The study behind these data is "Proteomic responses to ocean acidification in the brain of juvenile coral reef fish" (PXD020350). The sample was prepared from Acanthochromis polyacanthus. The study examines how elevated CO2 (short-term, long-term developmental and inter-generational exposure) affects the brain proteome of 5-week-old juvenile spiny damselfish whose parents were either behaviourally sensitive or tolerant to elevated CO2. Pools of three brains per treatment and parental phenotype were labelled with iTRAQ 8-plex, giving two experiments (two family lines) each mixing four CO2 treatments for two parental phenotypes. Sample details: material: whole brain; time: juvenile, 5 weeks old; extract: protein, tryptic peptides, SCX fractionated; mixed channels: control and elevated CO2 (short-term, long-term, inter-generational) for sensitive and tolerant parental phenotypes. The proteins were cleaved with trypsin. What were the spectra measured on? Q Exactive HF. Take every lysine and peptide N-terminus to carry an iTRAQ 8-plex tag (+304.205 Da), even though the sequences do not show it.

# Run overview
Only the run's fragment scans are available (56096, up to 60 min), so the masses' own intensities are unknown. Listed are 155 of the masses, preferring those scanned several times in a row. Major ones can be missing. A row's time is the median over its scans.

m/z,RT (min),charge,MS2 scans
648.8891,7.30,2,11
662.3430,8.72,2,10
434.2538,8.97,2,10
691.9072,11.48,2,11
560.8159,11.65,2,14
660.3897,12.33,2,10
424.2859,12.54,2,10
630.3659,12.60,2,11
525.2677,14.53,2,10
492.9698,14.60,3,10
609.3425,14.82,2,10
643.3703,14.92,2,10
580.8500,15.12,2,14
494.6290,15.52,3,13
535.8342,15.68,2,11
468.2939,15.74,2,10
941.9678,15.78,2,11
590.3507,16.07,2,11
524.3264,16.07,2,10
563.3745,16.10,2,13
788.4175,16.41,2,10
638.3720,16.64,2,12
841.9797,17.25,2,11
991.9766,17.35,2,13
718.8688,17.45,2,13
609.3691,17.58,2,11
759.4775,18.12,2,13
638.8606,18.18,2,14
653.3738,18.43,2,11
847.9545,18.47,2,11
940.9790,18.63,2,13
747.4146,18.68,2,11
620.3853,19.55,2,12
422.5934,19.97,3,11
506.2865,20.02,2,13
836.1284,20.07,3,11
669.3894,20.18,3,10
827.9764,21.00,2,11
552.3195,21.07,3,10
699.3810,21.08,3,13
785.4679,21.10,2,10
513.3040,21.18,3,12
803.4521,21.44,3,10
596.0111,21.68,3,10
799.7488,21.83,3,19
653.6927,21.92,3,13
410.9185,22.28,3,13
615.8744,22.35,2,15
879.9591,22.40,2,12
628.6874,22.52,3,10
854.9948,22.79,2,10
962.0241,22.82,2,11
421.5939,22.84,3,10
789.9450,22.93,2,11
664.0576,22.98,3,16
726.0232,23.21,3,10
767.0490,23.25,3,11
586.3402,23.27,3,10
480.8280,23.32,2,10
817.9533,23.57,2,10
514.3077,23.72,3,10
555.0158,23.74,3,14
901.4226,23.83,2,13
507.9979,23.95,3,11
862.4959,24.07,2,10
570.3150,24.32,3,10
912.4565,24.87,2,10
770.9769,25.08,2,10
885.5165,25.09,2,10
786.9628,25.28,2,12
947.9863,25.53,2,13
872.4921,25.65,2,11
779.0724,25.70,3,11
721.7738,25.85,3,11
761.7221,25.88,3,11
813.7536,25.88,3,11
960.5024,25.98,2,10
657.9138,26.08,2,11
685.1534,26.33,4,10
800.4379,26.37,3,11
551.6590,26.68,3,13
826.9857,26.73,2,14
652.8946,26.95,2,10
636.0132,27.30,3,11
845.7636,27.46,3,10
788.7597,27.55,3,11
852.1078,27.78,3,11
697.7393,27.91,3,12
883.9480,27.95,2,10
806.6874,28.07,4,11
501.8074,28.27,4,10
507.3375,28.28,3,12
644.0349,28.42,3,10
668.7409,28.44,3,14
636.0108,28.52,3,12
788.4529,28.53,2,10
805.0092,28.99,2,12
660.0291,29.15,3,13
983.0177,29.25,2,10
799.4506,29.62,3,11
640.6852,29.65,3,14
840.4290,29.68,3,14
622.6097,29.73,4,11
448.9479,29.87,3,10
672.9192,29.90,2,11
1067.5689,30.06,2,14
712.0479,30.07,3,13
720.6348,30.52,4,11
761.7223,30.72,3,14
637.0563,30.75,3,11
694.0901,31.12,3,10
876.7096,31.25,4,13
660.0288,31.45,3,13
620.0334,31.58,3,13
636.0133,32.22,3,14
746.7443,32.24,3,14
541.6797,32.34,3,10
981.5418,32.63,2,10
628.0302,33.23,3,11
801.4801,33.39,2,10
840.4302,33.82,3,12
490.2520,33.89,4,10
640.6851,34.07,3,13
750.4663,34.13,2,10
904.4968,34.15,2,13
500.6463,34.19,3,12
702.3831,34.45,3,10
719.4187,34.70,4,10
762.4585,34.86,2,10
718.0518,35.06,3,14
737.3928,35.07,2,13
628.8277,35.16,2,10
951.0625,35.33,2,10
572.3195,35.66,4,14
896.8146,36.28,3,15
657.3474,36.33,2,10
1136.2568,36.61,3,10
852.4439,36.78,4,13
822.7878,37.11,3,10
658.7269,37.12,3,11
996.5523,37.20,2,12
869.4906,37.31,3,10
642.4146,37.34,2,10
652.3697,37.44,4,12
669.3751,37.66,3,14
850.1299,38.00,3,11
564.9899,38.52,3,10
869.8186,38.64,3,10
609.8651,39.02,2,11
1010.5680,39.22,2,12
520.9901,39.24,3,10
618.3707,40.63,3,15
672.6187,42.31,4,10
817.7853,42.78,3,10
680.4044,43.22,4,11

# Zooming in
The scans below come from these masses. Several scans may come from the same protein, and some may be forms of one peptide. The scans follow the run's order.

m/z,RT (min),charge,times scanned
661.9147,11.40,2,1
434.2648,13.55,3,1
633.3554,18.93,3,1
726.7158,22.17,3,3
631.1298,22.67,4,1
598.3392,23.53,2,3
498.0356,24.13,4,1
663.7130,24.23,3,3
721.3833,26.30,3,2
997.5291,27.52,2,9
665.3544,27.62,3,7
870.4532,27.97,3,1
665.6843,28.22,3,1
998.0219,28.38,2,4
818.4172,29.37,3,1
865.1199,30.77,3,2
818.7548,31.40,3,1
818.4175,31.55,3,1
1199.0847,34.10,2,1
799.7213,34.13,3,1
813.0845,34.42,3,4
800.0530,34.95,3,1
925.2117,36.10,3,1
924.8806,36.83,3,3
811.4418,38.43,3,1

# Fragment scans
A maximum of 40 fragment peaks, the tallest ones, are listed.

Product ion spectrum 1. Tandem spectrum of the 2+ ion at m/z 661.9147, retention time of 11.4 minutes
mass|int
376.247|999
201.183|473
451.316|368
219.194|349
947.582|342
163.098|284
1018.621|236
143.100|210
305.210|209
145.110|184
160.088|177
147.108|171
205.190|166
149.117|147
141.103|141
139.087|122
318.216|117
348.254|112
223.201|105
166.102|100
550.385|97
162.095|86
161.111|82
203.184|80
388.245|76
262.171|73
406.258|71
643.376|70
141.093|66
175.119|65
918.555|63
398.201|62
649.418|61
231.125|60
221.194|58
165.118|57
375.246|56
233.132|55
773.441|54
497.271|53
Candidate: APATQVK (0.95)
Interpreted peaks: tag ion (305.210), a1 (348.254), b1 (376.247), int PATQ (398.201), y1 (451.316), int PATQV (497.271), y2 (550.385), b5 (773.441), y6 (947.582)

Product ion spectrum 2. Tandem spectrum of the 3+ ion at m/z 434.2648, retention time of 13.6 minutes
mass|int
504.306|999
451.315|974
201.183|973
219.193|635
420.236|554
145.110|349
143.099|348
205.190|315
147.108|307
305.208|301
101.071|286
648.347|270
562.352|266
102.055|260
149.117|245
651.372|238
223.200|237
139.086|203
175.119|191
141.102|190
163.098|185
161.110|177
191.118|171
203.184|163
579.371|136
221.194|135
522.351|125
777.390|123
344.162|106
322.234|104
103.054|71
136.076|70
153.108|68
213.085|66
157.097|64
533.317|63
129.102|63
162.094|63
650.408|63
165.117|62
Candidate: unidentified

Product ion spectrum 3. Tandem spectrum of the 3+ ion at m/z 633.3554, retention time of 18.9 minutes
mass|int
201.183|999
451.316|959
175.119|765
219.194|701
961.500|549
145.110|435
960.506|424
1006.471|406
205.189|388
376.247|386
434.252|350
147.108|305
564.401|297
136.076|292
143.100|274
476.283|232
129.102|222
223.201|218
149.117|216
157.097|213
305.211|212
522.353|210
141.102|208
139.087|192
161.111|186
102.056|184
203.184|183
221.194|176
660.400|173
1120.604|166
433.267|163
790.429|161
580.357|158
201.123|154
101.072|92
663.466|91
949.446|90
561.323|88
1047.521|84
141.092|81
Candidate: unidentified

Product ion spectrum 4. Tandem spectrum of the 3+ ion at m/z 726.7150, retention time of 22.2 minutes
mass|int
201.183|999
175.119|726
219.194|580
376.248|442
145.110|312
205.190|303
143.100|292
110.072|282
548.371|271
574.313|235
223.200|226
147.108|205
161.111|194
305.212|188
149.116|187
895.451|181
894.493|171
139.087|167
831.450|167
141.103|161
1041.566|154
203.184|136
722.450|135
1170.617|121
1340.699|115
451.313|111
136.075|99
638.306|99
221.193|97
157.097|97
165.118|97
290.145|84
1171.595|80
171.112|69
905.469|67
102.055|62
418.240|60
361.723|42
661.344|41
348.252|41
Candidate: AM[+15.9949]DSLGIEFGDKDR (0.99)
Interpreted peaks: imm(E) (102.055), y1 (175.119), y2 (290.145), tag ion (305.212), a1 (348.252), y3^2 (361.723), b1 (376.248), b3-CH4SO (574.313), b3 (638.306), b4-CH4SO (661.344), y3 (722.450), b6-CH4SO (831.450), y5 (894.493), b6 (895.451), y6 (1041.566), y7 (1170.617), y9 (1340.699)

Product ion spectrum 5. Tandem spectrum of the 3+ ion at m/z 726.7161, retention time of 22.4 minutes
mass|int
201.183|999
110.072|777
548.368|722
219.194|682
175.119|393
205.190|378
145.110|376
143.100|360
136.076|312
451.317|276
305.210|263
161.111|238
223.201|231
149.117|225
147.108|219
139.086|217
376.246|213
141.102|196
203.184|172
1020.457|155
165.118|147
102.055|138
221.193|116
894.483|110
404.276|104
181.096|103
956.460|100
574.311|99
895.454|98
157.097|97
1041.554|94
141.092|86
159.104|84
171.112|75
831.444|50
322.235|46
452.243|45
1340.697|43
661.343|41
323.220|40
The same precursor as scan 4 and at about the same time. The peaks in common include scan 4's b1, b6, y1, y5, y6 and y9.
Candidate: AM[+15.9949]DSLGIEFGDKDR (0.90)
Interpreted peaks: imm(E) (102.055), y1 (175.119), tag ion (305.210), b1 (376.246), b3-CH4SO (574.311), b4-CH4SO (661.343), b6-CH4SO (831.444), y5 (894.483), b6 (895.454), y6 (1041.554), y9 (1340.697)

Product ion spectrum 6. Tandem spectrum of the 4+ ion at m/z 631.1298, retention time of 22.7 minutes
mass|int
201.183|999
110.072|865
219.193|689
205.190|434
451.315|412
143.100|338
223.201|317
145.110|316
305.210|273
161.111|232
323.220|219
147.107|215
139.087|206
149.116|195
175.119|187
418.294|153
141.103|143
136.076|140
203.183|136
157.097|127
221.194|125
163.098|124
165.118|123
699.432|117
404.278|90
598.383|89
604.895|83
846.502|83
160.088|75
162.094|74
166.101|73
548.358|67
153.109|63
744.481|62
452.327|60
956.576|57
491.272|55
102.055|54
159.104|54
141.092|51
Candidate: VKTTGIVETHFTFK picked at isotope +1 (0.95)
Interpreted peaks: imm(E) (102.055), imm(H) (110.072), tag ion (305.210), b1 (404.278), y1 (451.315), b5^2 (548.358), y2 (598.383), b6^2 (604.895), y3 (699.432), y4 (846.502)

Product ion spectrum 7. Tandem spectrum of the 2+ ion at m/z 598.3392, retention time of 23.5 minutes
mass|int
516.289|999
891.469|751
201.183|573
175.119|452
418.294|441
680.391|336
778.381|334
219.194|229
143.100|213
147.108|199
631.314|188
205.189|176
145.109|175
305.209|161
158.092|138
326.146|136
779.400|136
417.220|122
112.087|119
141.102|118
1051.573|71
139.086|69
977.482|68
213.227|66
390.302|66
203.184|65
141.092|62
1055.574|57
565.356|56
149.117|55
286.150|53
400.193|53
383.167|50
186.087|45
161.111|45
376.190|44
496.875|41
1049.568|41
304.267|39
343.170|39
Candidate: LFDVGGQR (0.99)
Interpreted peaks: imm(R-NH3) (112.087), y1-NH3 (158.092), y1 (175.119), int GQ (186.087), y2-NH3 (286.150), tag ion (305.209), y3-NH3 (343.170), a1 (390.302), y4-NH3 (400.193), y4 (417.220), b1 (418.294), y5 (516.289), y6 (631.314), b3 (680.391), y7 (778.381)

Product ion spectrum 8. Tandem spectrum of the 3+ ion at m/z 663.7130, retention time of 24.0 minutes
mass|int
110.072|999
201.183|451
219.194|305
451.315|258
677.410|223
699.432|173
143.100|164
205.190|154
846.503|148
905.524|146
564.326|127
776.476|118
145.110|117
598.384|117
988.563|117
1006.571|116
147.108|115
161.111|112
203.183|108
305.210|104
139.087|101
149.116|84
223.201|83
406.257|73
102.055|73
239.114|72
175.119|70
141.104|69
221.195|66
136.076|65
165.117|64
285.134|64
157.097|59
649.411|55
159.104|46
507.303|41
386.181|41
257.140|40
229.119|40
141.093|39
Candidate: TTGIVETHFTFK (0.99)
Interpreted peaks: imm(E) (102.055), imm(H) (110.072), int VE (229.119), int TH (239.114), int HF-CO (257.140), int HF (285.134), tag ion (305.210), int THF (386.181), b1 (406.257), y1 (451.315), b2 (507.303), b3 (564.326), y2 (598.384), a4 (649.411), b4 (677.410), y3 (699.432), b5 (776.476), y4 (846.503), b6 (905.524), b7-H2O (988.563), b7 (1006.571)

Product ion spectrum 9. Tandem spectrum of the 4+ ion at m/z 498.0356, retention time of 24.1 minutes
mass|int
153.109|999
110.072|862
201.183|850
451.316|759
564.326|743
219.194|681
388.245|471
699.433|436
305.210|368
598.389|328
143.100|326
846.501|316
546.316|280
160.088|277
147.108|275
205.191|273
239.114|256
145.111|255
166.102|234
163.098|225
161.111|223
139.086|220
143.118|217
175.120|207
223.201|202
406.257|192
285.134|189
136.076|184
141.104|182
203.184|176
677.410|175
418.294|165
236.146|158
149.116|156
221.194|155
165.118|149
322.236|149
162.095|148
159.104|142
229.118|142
Same neutral mass as scan 8, at another charge and at about the same time. Shared peaks include scan 8's b1, b3, b4, y1, y2, y3 and y4.
Candidate: TTGIVETHFTFK (0.99)
Interpreted peaks: imm(H) (110.072), tag ion (305.210), b1 (406.257), y1 (451.316), b3-H2O (546.316), b3 (564.326), y2 (598.389), b4 (677.410), y3 (699.433), y4 (846.501)

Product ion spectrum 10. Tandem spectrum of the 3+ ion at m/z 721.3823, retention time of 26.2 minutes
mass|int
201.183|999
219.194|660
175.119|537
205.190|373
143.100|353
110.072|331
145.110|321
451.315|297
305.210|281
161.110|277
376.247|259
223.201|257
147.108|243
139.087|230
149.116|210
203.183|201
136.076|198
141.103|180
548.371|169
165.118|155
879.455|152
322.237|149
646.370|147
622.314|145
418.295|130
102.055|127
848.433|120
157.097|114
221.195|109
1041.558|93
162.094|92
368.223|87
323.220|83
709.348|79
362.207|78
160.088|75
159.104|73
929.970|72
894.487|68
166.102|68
Relative to scan 4, this peptide measures about 16.00 Da lighter. The peaks in common include scan 4's b1, y1, y5 and y6. Moved by the same mass: scan 4's b3 to 622.314, b6 to 879.455.
Candidate: AMDSLGIEFGDKDR (0.99)
Interpreted peaks: imm(E) (102.055), y1 (175.119), tag ion (305.210), b1 (376.247), b3 (622.314), b4 (709.348), b6 (879.455), y5 (894.487), y6 (1041.558)

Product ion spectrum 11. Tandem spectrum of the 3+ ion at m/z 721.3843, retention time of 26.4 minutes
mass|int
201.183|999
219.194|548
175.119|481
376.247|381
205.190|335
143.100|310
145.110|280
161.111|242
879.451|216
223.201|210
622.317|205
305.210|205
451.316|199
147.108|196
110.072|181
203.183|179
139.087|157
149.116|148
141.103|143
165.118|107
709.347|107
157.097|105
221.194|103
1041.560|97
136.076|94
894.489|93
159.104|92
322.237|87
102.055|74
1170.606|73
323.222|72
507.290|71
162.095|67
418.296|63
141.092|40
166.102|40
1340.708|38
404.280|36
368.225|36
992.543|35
Same precursor as scan 10 and at about the same time. Shared peaks include scan 10's b1, b3, b4, b6, y1, y5 and y6.
Candidate: AMDSLGIEFGDKDR (0.99)
Interpreted peaks: imm(E) (102.055), y1 (175.119), tag ion (305.210), b1 (376.247), b2 (507.290), b3 (622.317), b4 (709.347), b6 (879.451), y5 (894.489), b7 (992.543), y6 (1041.560), y7 (1170.606), y9 (1340.708)

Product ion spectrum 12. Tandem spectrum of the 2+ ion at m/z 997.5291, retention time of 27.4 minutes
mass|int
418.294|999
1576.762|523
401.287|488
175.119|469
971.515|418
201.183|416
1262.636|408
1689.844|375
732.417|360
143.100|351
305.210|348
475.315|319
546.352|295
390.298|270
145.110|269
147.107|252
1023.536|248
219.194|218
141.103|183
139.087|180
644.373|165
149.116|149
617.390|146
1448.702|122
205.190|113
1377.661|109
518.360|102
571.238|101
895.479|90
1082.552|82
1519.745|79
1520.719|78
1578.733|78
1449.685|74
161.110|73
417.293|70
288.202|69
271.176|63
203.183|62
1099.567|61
Candidate: IGAADYQPTEQDILR (0.99)
Interpreted peaks: y1 (175.119), y2-NH3 (271.176), y2 (288.202), tag ion (305.210), a1 (390.298), y3 (401.287), b1 (418.294), b2 (475.315), a3 (518.360), b3 (546.352), int PTEQD (571.238), b4 (617.390), y5 (644.373), b5 (732.417), b6 (895.479), y8 (971.515), b7 (1023.536), y9-NH3 (1082.552), y9 (1099.567), y10 (1262.636), y11 (1377.661), y12 (1448.702), y13 (1519.745), y14 (1576.762), b13-NH3 (1689.844)

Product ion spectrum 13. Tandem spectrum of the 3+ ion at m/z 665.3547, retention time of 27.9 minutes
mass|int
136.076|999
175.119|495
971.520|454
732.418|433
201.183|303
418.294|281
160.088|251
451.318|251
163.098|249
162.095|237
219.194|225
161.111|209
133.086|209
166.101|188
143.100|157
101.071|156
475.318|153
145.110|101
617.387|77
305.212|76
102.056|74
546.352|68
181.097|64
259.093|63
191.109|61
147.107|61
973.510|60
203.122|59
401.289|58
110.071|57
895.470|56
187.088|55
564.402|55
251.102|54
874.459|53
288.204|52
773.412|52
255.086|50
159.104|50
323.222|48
Same neutral mass as scan 12, at another charge and at about the same time. Shared peaks include scan 12's b3, b4, b5, b6, y1, y2, y3 and y8.
Candidate: IGAADYQPTEQDILR (0.99)
Interpreted peaks: imm(Q) (101.071), imm(E) (102.056), imm(Y) (136.076), y1 (175.119), y2 (288.204), tag ion (305.212), y3 (401.289), b1 (418.294), b2 (475.318), b3 (546.352), b4 (617.387), b5 (732.418), y6 (773.412), y7 (874.459), b6 (895.470), y8 (971.520)

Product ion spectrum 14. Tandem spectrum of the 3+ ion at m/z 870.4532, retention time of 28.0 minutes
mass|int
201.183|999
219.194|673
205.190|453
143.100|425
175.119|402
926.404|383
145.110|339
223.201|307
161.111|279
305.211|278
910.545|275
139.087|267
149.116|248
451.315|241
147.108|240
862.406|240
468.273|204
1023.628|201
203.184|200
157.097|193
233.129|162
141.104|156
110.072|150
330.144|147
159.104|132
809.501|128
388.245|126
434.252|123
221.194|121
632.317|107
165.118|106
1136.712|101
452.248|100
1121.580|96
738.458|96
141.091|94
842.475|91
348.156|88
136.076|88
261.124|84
Candidate: M[+15.9949]EDTEPYSAELLTAMKR (0.99)
Interpreted peaks: imm(Y) (136.076), y1 (175.119), tag ion (305.211), int PYS-H2O (330.144), int PYS (348.156), b1 (452.248), b3-CH4SO (632.317), y3 (738.458), y4 (809.501), y12^2 (842.475), b5-CH4SO (862.406), y5 (910.545), b5 (926.404), y6 (1023.628), y7 (1136.712)

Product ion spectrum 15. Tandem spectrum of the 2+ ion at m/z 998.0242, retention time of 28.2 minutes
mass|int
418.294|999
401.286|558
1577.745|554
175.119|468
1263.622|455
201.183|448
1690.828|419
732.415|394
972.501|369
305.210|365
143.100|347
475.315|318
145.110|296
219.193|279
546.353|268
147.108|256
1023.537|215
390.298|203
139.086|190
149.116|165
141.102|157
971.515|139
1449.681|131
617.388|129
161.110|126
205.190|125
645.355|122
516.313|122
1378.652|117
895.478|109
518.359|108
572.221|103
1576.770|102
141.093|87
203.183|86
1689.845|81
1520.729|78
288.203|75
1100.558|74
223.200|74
Against scan 12, the neutral mass is about 0.99 Da heavier. Shared peaks include scan 12's b3, b4, b5, b6, b7, y1, y2 and y3. Shifted by that mass: that scan's y5 to 645.355, y8 to 972.501, y9 to 1100.558, y10 to 1263.622, y11 to 1378.652.
Candidate: IGAADYQPTEQ[+0.9840]DILR (0.99)
Interpreted peaks: y1 (175.119), y2 (288.203), tag ion (305.210), a1 (390.298), y3 (401.286), b1 (418.294), b2 (475.315), y4 (516.313), a3 (518.359), b3 (546.353), int PTEQ[+0.9840]D (572.221), b4 (617.388), y5 (645.355), b5 (732.415), b6 (895.478), y8 (972.501), b7 (1023.537), y9 (1100.558), y10 (1263.622), y11 (1378.652), y12 (1449.681), y13 (1520.729), y14 (1577.745), b13-H2O (1689.845), b13-NH3 (1690.828)

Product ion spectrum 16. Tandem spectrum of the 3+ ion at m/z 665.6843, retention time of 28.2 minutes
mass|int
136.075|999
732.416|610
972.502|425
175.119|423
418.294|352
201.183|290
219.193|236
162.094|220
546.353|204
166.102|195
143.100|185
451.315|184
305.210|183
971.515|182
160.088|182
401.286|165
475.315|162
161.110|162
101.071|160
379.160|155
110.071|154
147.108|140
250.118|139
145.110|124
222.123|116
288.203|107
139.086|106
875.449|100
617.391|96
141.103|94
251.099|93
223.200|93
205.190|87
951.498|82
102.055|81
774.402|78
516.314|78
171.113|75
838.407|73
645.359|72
The same neutral mass as scan 15, at another charge and at about the same time. Shared peaks include that scan's b4, b5, y1, y2, y3, y4, y5 and y8.
Candidate: IGAADYQPTEQ[+0.9840]DILR (0.99)
Interpreted peaks: imm(Q) (101.071), imm(E) (102.055), imm(Y) (136.075), y1 (175.119), y2 (288.203), tag ion (305.210), y3 (401.286), b1 (418.294), b2 (475.315), y4 (516.314), b3 (546.353), b4 (617.391), y5 (645.359), b5 (732.416), y6 (774.402), y7 (875.449), y8 (972.502)

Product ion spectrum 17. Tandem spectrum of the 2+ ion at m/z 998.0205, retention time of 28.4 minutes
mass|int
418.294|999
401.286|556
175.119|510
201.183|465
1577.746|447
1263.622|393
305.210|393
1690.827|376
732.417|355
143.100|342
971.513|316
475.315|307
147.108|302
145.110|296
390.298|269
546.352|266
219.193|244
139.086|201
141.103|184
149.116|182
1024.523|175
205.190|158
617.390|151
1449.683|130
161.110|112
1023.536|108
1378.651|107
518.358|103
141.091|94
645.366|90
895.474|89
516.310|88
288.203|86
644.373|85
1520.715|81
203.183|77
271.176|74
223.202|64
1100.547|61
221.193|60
Same neutral mass as scan 16, in a different charge state and at about the same time. A modification may sit on another residue here, which would move the fragments between the two sites. Shared peaks include scan 16's b2, b3, b4, b5, y1, y2, y3 and y4.
Candidate: IGAADYQ[+0.9840]PTEQDILR (0.99)
Interpreted peaks: y1 (175.119), y2-NH3 (271.176), y2 (288.203), tag ion (305.210), a1 (390.298), y3 (401.286), b1 (418.294), b2 (475.315), y4 (516.310), a3 (518.358), b3 (546.352), b4 (617.390), y5 (644.373), b5 (732.417), b6 (895.474), y8 (971.513), b7 (1024.523), y9 (1100.547), y10 (1263.622), y11 (1378.651), y12 (1449.683), y13 (1520.715), y14 (1577.746), b13-NH3 (1690.827)

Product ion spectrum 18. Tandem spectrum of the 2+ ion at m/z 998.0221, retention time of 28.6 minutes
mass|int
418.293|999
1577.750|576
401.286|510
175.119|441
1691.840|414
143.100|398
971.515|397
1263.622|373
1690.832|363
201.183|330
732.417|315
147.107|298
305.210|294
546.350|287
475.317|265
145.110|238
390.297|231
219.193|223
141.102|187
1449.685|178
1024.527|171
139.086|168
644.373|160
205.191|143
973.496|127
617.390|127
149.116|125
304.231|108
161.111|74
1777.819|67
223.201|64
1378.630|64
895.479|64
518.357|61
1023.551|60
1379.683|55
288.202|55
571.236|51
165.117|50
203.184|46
Same neutral mass as scan 16, in a different charge state and at about the same time. A modification may sit on another residue here, which would move the fragments between the two sites. Shared peaks include scan 16's b1, b2, b3, b4, b5, y1, y2 and y3.
Candidate: IGAADYQ[+0.9840]PTEQDILR (0.99)
Interpreted peaks: y1 (175.119), y2 (288.202), tag ion (305.210), a1 (390.297), y3 (401.286), b1 (418.293), b2 (475.317), a3 (518.357), b3 (546.350), int PTEQD (571.236), b4 (617.390), y5 (644.373), b5 (732.417), b6 (895.479), y8 (971.515), b7 (1024.527), y10 (1263.622), y11 (1378.630), y12 (1449.685), y14 (1577.750)

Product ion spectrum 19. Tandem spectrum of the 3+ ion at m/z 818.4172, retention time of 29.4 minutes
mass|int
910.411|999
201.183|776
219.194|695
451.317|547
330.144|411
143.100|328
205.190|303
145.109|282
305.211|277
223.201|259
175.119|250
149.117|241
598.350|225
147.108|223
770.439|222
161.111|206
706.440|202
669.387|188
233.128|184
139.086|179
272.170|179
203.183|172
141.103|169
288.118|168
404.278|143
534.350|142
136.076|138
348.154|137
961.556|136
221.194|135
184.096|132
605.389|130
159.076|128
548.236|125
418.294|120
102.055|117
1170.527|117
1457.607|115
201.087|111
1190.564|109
Candidate: MEDTEPYSAELLTAM[+15.9949]K (0.90)
Interpreted peaks: imm(E) (102.055), imm(Y) (136.076), int SAE (288.118), tag ion (305.211), int PYS-H2O (330.144), int PYS (348.154), y1 (451.317), y2-CH4SO (534.350), int PYSAE (548.236), y2 (598.350), y3-CH4SO (605.389), y3 (669.387), y4-CH4SO (706.440), y4 (770.439), b5 (910.411), b7 (1170.527)

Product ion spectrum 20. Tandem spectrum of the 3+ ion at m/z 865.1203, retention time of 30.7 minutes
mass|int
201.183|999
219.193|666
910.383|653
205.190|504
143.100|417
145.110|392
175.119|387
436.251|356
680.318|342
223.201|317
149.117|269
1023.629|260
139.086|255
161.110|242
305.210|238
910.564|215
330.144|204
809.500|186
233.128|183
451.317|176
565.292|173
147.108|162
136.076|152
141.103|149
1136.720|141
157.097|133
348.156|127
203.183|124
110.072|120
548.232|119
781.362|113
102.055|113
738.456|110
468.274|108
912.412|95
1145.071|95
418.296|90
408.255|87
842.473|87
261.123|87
Against scan 14, the neutral mass is about 16.00 Da lighter. Shared peaks include scan 14's y1, y3, y4, y6, y7 and y12^2. Shifted by that mass: scan 14's b1 to 436.251.
Candidate: MEDTEPYSAELLTAMKR (0.99)
Interpreted peaks: imm(E) (102.055), imm(Y) (136.076), y1 (175.119), tag ion (305.210), int PYS-H2O (330.144), int PYS (348.156), a1 (408.255), b1 (436.251), int PYSAE (548.232), b2 (565.292), b3 (680.318), y3 (738.456), b4 (781.362), y4 (809.500), y12^2 (842.473), y6 (1023.629), y7 (1136.720)

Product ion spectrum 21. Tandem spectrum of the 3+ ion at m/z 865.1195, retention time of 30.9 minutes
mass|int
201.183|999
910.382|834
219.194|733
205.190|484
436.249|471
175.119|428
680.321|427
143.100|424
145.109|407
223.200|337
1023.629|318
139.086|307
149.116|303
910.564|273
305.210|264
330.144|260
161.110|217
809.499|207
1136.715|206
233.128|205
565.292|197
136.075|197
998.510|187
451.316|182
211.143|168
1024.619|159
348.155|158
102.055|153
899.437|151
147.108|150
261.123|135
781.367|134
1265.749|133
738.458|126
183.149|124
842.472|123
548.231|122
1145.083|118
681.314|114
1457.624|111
Same precursor as scan 20 and at about the same time. Recurring here: that scan's b3, b4, y1, y3, y4, y6, y7 and y12^2.
Candidate: MEDTEPYSAELLTAMKR (0.99)
Interpreted peaks: imm(E) (102.055), imm(Y) (136.075), y1 (175.119), tag ion (305.210), int PYS-H2O (330.144), int PYS (348.155), b1 (436.249), int PYSAE (548.231), b2 (565.292), b3 (680.321), y3 (738.458), b4 (781.367), y4 (809.499), y12^2 (842.472), y6 (1023.629), y7 (1136.715), y8 (1265.749), b10 (1457.624)

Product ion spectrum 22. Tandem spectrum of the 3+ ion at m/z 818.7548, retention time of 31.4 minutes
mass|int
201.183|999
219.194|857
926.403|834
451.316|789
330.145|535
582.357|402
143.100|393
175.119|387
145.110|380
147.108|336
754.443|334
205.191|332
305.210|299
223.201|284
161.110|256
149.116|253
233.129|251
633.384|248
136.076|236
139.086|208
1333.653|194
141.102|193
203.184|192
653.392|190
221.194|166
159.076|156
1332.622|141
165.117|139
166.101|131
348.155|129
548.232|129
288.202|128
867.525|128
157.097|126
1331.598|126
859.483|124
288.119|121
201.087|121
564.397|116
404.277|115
Candidate: M[+15.9949]EDTEPYSAELLTAMK picked at isotope +1 (0.90)
Interpreted peaks: imm(Y) (136.076), int SAE (288.119), tag ion (305.210), int PYS-H2O (330.145), int PYS (348.155), y1 (451.316), int PYSAE (548.232), y2 (582.357), y3 (653.392), y4 (754.443), y5 (867.525), b5 (926.403)

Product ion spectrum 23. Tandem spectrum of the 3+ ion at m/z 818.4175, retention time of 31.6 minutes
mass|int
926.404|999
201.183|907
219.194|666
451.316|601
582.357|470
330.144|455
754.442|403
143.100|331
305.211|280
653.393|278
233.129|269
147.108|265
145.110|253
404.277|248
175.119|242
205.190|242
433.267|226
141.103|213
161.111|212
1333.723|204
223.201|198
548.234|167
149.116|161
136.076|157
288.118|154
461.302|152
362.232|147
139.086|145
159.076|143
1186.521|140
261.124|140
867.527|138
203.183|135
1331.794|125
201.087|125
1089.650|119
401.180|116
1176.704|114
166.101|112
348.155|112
Relative to scan 14, this peptide measures about 156.11 Da lighter. Shared peaks include scan 14's b5. Moved by the same mass: that scan's y3 to 582.357 (y2 here), y4 to 653.393 (y3 here), y5 to 754.442 (y4 here), y6 to 867.527 (y5 here).
Candidate: M[+15.9949]EDTEPYSAELLTAMK (0.90)
Interpreted peaks: imm(Y) (136.076), int SAE (288.118), tag ion (305.211), int PYS-H2O (330.144), int PYS (348.155), y1 (451.316), int PYSAE (548.234), y2 (582.357), y3 (653.393), y4 (754.442), y5 (867.527), b5 (926.404), b7 (1186.521)

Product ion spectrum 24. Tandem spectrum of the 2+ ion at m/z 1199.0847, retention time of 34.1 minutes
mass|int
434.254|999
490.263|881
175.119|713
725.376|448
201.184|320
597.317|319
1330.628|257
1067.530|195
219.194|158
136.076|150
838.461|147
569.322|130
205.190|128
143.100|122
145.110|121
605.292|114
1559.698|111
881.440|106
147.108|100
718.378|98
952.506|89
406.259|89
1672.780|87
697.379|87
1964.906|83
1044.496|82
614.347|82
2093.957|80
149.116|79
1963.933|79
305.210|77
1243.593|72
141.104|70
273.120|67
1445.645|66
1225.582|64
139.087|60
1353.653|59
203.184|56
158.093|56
Candidate: EYQLNDSAQYYLDSLDR (0.90)
Interpreted peaks: imm(Y) (136.076), y1-NH3 (158.093), y1 (175.119), y2-NH3 (273.120), tag ion (305.210), a1 (406.259), b1 (434.254), y4 (490.263), a2 (569.322), b2 (597.317), y5 (605.292), a3 (697.379), y6 (718.378), b3 (725.376), b4 (838.461), y7 (881.440), b5 (952.506), y8 (1044.496), b6 (1067.530), b8 (1225.582), y10 (1243.593), y11 (1330.628), b9 (1353.653), y12 (1445.645), y13 (1559.698), y14 (1672.780)

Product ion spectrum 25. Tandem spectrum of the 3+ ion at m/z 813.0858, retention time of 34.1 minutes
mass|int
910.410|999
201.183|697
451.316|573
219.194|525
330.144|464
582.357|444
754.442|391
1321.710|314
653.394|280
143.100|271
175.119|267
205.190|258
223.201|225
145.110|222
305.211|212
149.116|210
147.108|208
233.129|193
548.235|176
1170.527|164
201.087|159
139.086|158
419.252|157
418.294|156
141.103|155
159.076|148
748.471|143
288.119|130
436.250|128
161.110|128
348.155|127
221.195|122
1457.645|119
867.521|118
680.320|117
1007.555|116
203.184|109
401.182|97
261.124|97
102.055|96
Relative to scan 19, the neutral mass is about 15.99 Da lighter. Shared peaks include that scan's b5, b7 and y1. Shifted by that mass: scan 19's y2 to 582.357, y3 to 653.394, y4 to 754.442.
Candidate: MEDTEPYSAELLTAMK (0.99)
Interpreted peaks: imm(E) (102.055), int SAE (288.119), tag ion (305.211), int PYS-H2O (330.144), int PYS (348.155), b1 (436.250), y1 (451.316), int PYSAE (548.235), y2 (582.357), y3 (653.394), b3 (680.320), y4 (754.442), y5 (867.521), b5 (910.410), b7 (1170.527), b10 (1457.645)

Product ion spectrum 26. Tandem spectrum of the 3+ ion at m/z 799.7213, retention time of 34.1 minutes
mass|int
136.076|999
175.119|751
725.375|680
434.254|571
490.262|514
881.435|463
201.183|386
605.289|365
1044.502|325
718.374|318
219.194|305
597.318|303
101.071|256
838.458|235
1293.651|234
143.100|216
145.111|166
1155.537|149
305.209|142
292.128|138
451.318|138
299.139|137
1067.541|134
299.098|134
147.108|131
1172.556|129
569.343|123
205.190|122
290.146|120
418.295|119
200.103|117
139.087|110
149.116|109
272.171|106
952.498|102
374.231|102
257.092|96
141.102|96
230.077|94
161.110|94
The same neutral mass as scan 24, at another charge and at about the same time. The peaks in common include that scan's b5, b6, y1, y4, y5, y6, y7 and y8.
Candidate: EYQLNDSAQYYLDSLDR (0.99)
Interpreted peaks: imm(Q) (101.071), imm(Y) (136.076), y1 (175.119), int AQ (200.103), int ND (230.077), y2 (290.146), int YQ (292.128), b1 (434.254), y4 (490.262), b2 (597.318), y5 (605.289), y6 (718.374), b3 (725.375), b4 (838.458), y7 (881.435), b5 (952.498), y8 (1044.502), b6 (1067.541), y9-NH3 (1155.537), y9 (1172.556)

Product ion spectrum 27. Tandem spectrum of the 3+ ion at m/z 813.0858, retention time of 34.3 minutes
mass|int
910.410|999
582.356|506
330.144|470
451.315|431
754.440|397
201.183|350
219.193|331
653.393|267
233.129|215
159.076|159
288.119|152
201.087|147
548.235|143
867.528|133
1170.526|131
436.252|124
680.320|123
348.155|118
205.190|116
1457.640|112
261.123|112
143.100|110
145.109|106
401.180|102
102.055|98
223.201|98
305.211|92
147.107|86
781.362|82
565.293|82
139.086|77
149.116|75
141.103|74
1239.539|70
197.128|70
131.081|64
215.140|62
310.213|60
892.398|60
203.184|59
Same precursor as scan 25 and at about the same time. Recurring here: scan 25's b5, b7, b10, y1, y2, y3, y4 and y5.
Candidate: MEDTEPYSAELLTAMK (0.99)
Interpreted peaks: imm(E) (102.055), int SA-CO (131.081), int SA (159.076), int LT-H2O (197.128), int AE (201.087), int LT (215.140), int PY-CO (233.129), int PY (261.123), int SAE (288.119), tag ion (305.211), int PYS-H2O (330.144), int PYS (348.155), b1 (436.252), y1 (451.315), int PYSAE (548.235), b2 (565.293), y2 (582.356), y3 (653.393), b3 (680.320), y4 (754.440), b4 (781.362), y5 (867.528), b5-H2O (892.398), b5 (910.410), b7 (1170.526), b8-H2O (1239.539), b10 (1457.640)

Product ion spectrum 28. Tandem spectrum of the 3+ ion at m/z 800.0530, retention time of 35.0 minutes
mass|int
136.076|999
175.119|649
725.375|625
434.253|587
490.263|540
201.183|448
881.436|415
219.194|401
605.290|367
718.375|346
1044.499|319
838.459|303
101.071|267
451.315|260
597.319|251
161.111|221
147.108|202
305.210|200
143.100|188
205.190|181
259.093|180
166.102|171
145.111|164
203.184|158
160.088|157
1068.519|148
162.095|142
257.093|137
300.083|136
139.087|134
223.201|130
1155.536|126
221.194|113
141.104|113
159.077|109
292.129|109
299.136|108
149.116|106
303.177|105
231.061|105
Relative to scan 24, the neutral mass is about 0.98 Da heavier. Recurring here: scan 24's b3, b4, y1, y4, y5, y6, y7 and y8. Shifted by that mass: that scan's b6 to 1068.519.
Candidate: EYQLN[+0.9840]DSAQYYLDSLDR (0.65) or EYQLNDSAQYYLDSLDR picked at isotope +1 (0.30)
Either deamidation, or the instrument picked a heavier isotope.
Interpreted peaks for the leading candidate: imm(Q) (101.071), imm(Y) (136.076), int SA (159.077), y1 (175.119), int N[+0.9840]D (231.061), int YQ (292.129), tag ion (305.210), b1 (434.253), y4 (490.263), b2 (597.319), y5 (605.290), y6 (718.375), b3 (725.375), b4 (838.459), y7 (881.436), y8 (1044.499), b6 (1068.519), b7 (1155.536)

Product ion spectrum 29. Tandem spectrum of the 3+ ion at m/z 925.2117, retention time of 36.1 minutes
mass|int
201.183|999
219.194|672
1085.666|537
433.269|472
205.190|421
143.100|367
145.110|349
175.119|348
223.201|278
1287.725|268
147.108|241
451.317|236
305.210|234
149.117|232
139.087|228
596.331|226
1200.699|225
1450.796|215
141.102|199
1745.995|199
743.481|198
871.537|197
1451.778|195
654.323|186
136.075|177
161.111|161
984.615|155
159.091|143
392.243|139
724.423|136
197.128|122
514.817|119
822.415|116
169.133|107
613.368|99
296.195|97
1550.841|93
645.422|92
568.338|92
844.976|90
Candidate: QYKPVVYSN[+0.9840]TIQSLAAILR (0.99)
Interpreted peaks: imm(Y) (136.075), y1 (175.119), int PVV (296.195), tag ion (305.210), b1 (433.269), b3^2 (514.817), a2 (568.338), b2 (596.331), y7 (743.481), b9^2 (844.976), y8 (871.537), y9 (984.615), y10 (1085.666), y11 (1200.699), y12 (1287.725), y13 (1450.796), y16 (1745.995)

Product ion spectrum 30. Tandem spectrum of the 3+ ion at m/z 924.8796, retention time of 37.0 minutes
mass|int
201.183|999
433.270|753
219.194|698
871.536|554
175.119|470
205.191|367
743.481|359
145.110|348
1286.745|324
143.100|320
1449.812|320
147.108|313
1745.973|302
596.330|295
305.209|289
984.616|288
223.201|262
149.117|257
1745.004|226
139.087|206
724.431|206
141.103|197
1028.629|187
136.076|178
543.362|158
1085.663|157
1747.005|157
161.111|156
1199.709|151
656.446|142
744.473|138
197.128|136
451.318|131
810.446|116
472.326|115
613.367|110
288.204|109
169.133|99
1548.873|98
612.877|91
Against scan 29, this peptide measures about 1.00 Da lighter. Shared peaks include that scan's b1, b2, y1, y7, y8, y9 and y10. Shifted by that mass: that scan's y11 to 1199.709, y12 to 1286.745, y13 to 1449.812, y16 to 1745.004.
Candidate: QYKPVVYSNTIQSLAAILR (0.99)
Interpreted peaks: imm(Y) (136.076), int PV-CO (169.133), y1 (175.119), int PV (197.128), y2 (288.204), b1 (433.270), y4 (472.326), y5 (543.362), b2 (596.330), b5^2 (612.877), y6 (656.446), y7 (743.481), y8 (871.536), y9 (984.616), b3 (1028.629), y10 (1085.663), y11 (1199.709), y12 (1286.745), y13 (1449.812), y14 (1548.873), y16 (1745.004)

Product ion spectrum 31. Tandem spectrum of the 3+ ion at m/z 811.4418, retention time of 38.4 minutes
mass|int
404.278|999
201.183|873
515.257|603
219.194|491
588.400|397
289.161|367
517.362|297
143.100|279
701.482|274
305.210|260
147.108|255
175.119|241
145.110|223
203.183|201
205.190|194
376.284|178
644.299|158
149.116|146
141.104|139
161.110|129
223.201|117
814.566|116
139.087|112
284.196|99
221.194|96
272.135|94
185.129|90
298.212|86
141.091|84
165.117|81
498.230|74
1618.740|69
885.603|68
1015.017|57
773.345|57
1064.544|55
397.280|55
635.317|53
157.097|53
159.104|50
Candidate: no reliable match

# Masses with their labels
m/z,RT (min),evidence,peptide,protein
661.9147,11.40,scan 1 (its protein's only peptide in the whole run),APATQVK,Claudin (A0A3Q1EIR5) (rests on one peptide)
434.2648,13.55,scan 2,unknown,-
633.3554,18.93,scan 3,unknown,-
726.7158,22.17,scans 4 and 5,AM[+15.9949]DSLGIEFGDKDR,Guanine nucleotide-binding protein G(o) subunit alpha (A0A3Q1EXH1)
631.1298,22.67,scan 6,VKTTGIVETHFTFK picked at isotope +1,Guanine nucleotide-binding protein G(o) subunit alpha (A0A3Q1EXH1)
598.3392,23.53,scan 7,LFDVGGQR,Guanine nucleotide-binding protein G(o) subunit alpha (A0A3Q1EXH1)
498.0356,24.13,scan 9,TTGIVETHFTFK,Guanine nucleotide-binding protein G(o) subunit alpha (A0A3Q1EXH1)
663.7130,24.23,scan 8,TTGIVETHFTFK,Guanine nucleotide-binding protein G(o) subunit alpha (A0A3Q1EXH1)
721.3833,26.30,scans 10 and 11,AMDSLGIEFGDKDR,Guanine nucleotide-binding protein G(o) subunit alpha (A0A3Q1EXH1)
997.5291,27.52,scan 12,IGAADYQPTEQDILR,Guanine nucleotide-binding protein G(o) subunit alpha (A0A3Q1EXH1)
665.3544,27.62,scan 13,IGAADYQPTEQDILR,Guanine nucleotide-binding protein G(o) subunit alpha (A0A3Q1EXH1)
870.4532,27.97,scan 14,M[+15.9949]EDTEPYSAELLTAMKR,Guanine nucleotide-binding protein G(o) subunit alpha (A0A3Q1EXH1)
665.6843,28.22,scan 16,IGAADYQPTEQ[+0.9840]DILR,Guanine nucleotide-binding protein G(o) subunit alpha (A0A3Q1EXH1)
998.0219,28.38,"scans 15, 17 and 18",IGAADYQ[+0.9840]PTEQDILR,Guanine nucleotide-binding protein G(o) subunit alpha (A0A3Q1EXH1)
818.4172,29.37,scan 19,MEDTEPYSAELLTAM[+15.9949]K,Guanine nucleotide-binding protein G(o) subunit alpha (A0A3Q1EXH1)
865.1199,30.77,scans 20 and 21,MEDTEPYSAELLTAMKR,Guanine nucleotide-binding protein G(o) subunit alpha (A0A3Q1EXH1)
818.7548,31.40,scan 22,M[+15.9949]EDTEPYSAELLTAMK picked at isotope +1,Guanine nucleotide-binding protein G(o) subunit alpha (A0A3Q1EXH1)
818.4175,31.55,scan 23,M[+15.9949]EDTEPYSAELLTAMK,Guanine nucleotide-binding protein G(o) subunit alpha (A0A3Q1EXH1)
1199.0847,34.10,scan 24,EYQLNDSAQYYLDSLDR,Guanine nucleotide-binding protein G(o) subunit alpha (A0A3Q1EXH1)
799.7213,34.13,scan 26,EYQLNDSAQYYLDSLDR,Guanine nucleotide-binding protein G(o) subunit alpha (A0A3Q1EXH1)
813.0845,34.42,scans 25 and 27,MEDTEPYSAELLTAMK,Guanine nucleotide-binding protein G(o) subunit alpha (A0A3Q1EXH1)
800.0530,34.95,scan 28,EYQLN[+0.9840]DSAQYYLDSLDR (uncertain),Guanine nucleotide-binding protein G(o) subunit alpha (A0A3Q1EXH1)
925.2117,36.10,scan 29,QYKPVVYSN[+0.9840]TIQSLAAILR,Guanine nucleotide-binding protein G(o) subunit alpha (A0A3Q1EXH1)
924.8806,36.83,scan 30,QYKPVVYSNTIQSLAAILR,Guanine nucleotide-binding protein G(o) subunit alpha (A0A3Q1EXH1)
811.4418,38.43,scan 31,unknown,-

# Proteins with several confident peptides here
- Scans 4, 5, 6, 7, 8, 9, 10, 11, 12, 13, 14, 15, 16, 17, 18, 19, 20, 21, 22, 23, 24, 25, 26, 27, 28, 29 and 30: 9 peptides of Guanine nucleotide-binding protein G(o) subunit alpha (A0A3Q1EXH1). These scans cover residues 68-100, 114-130, 146-177, 180-193 and 199-206 of its 354 residues.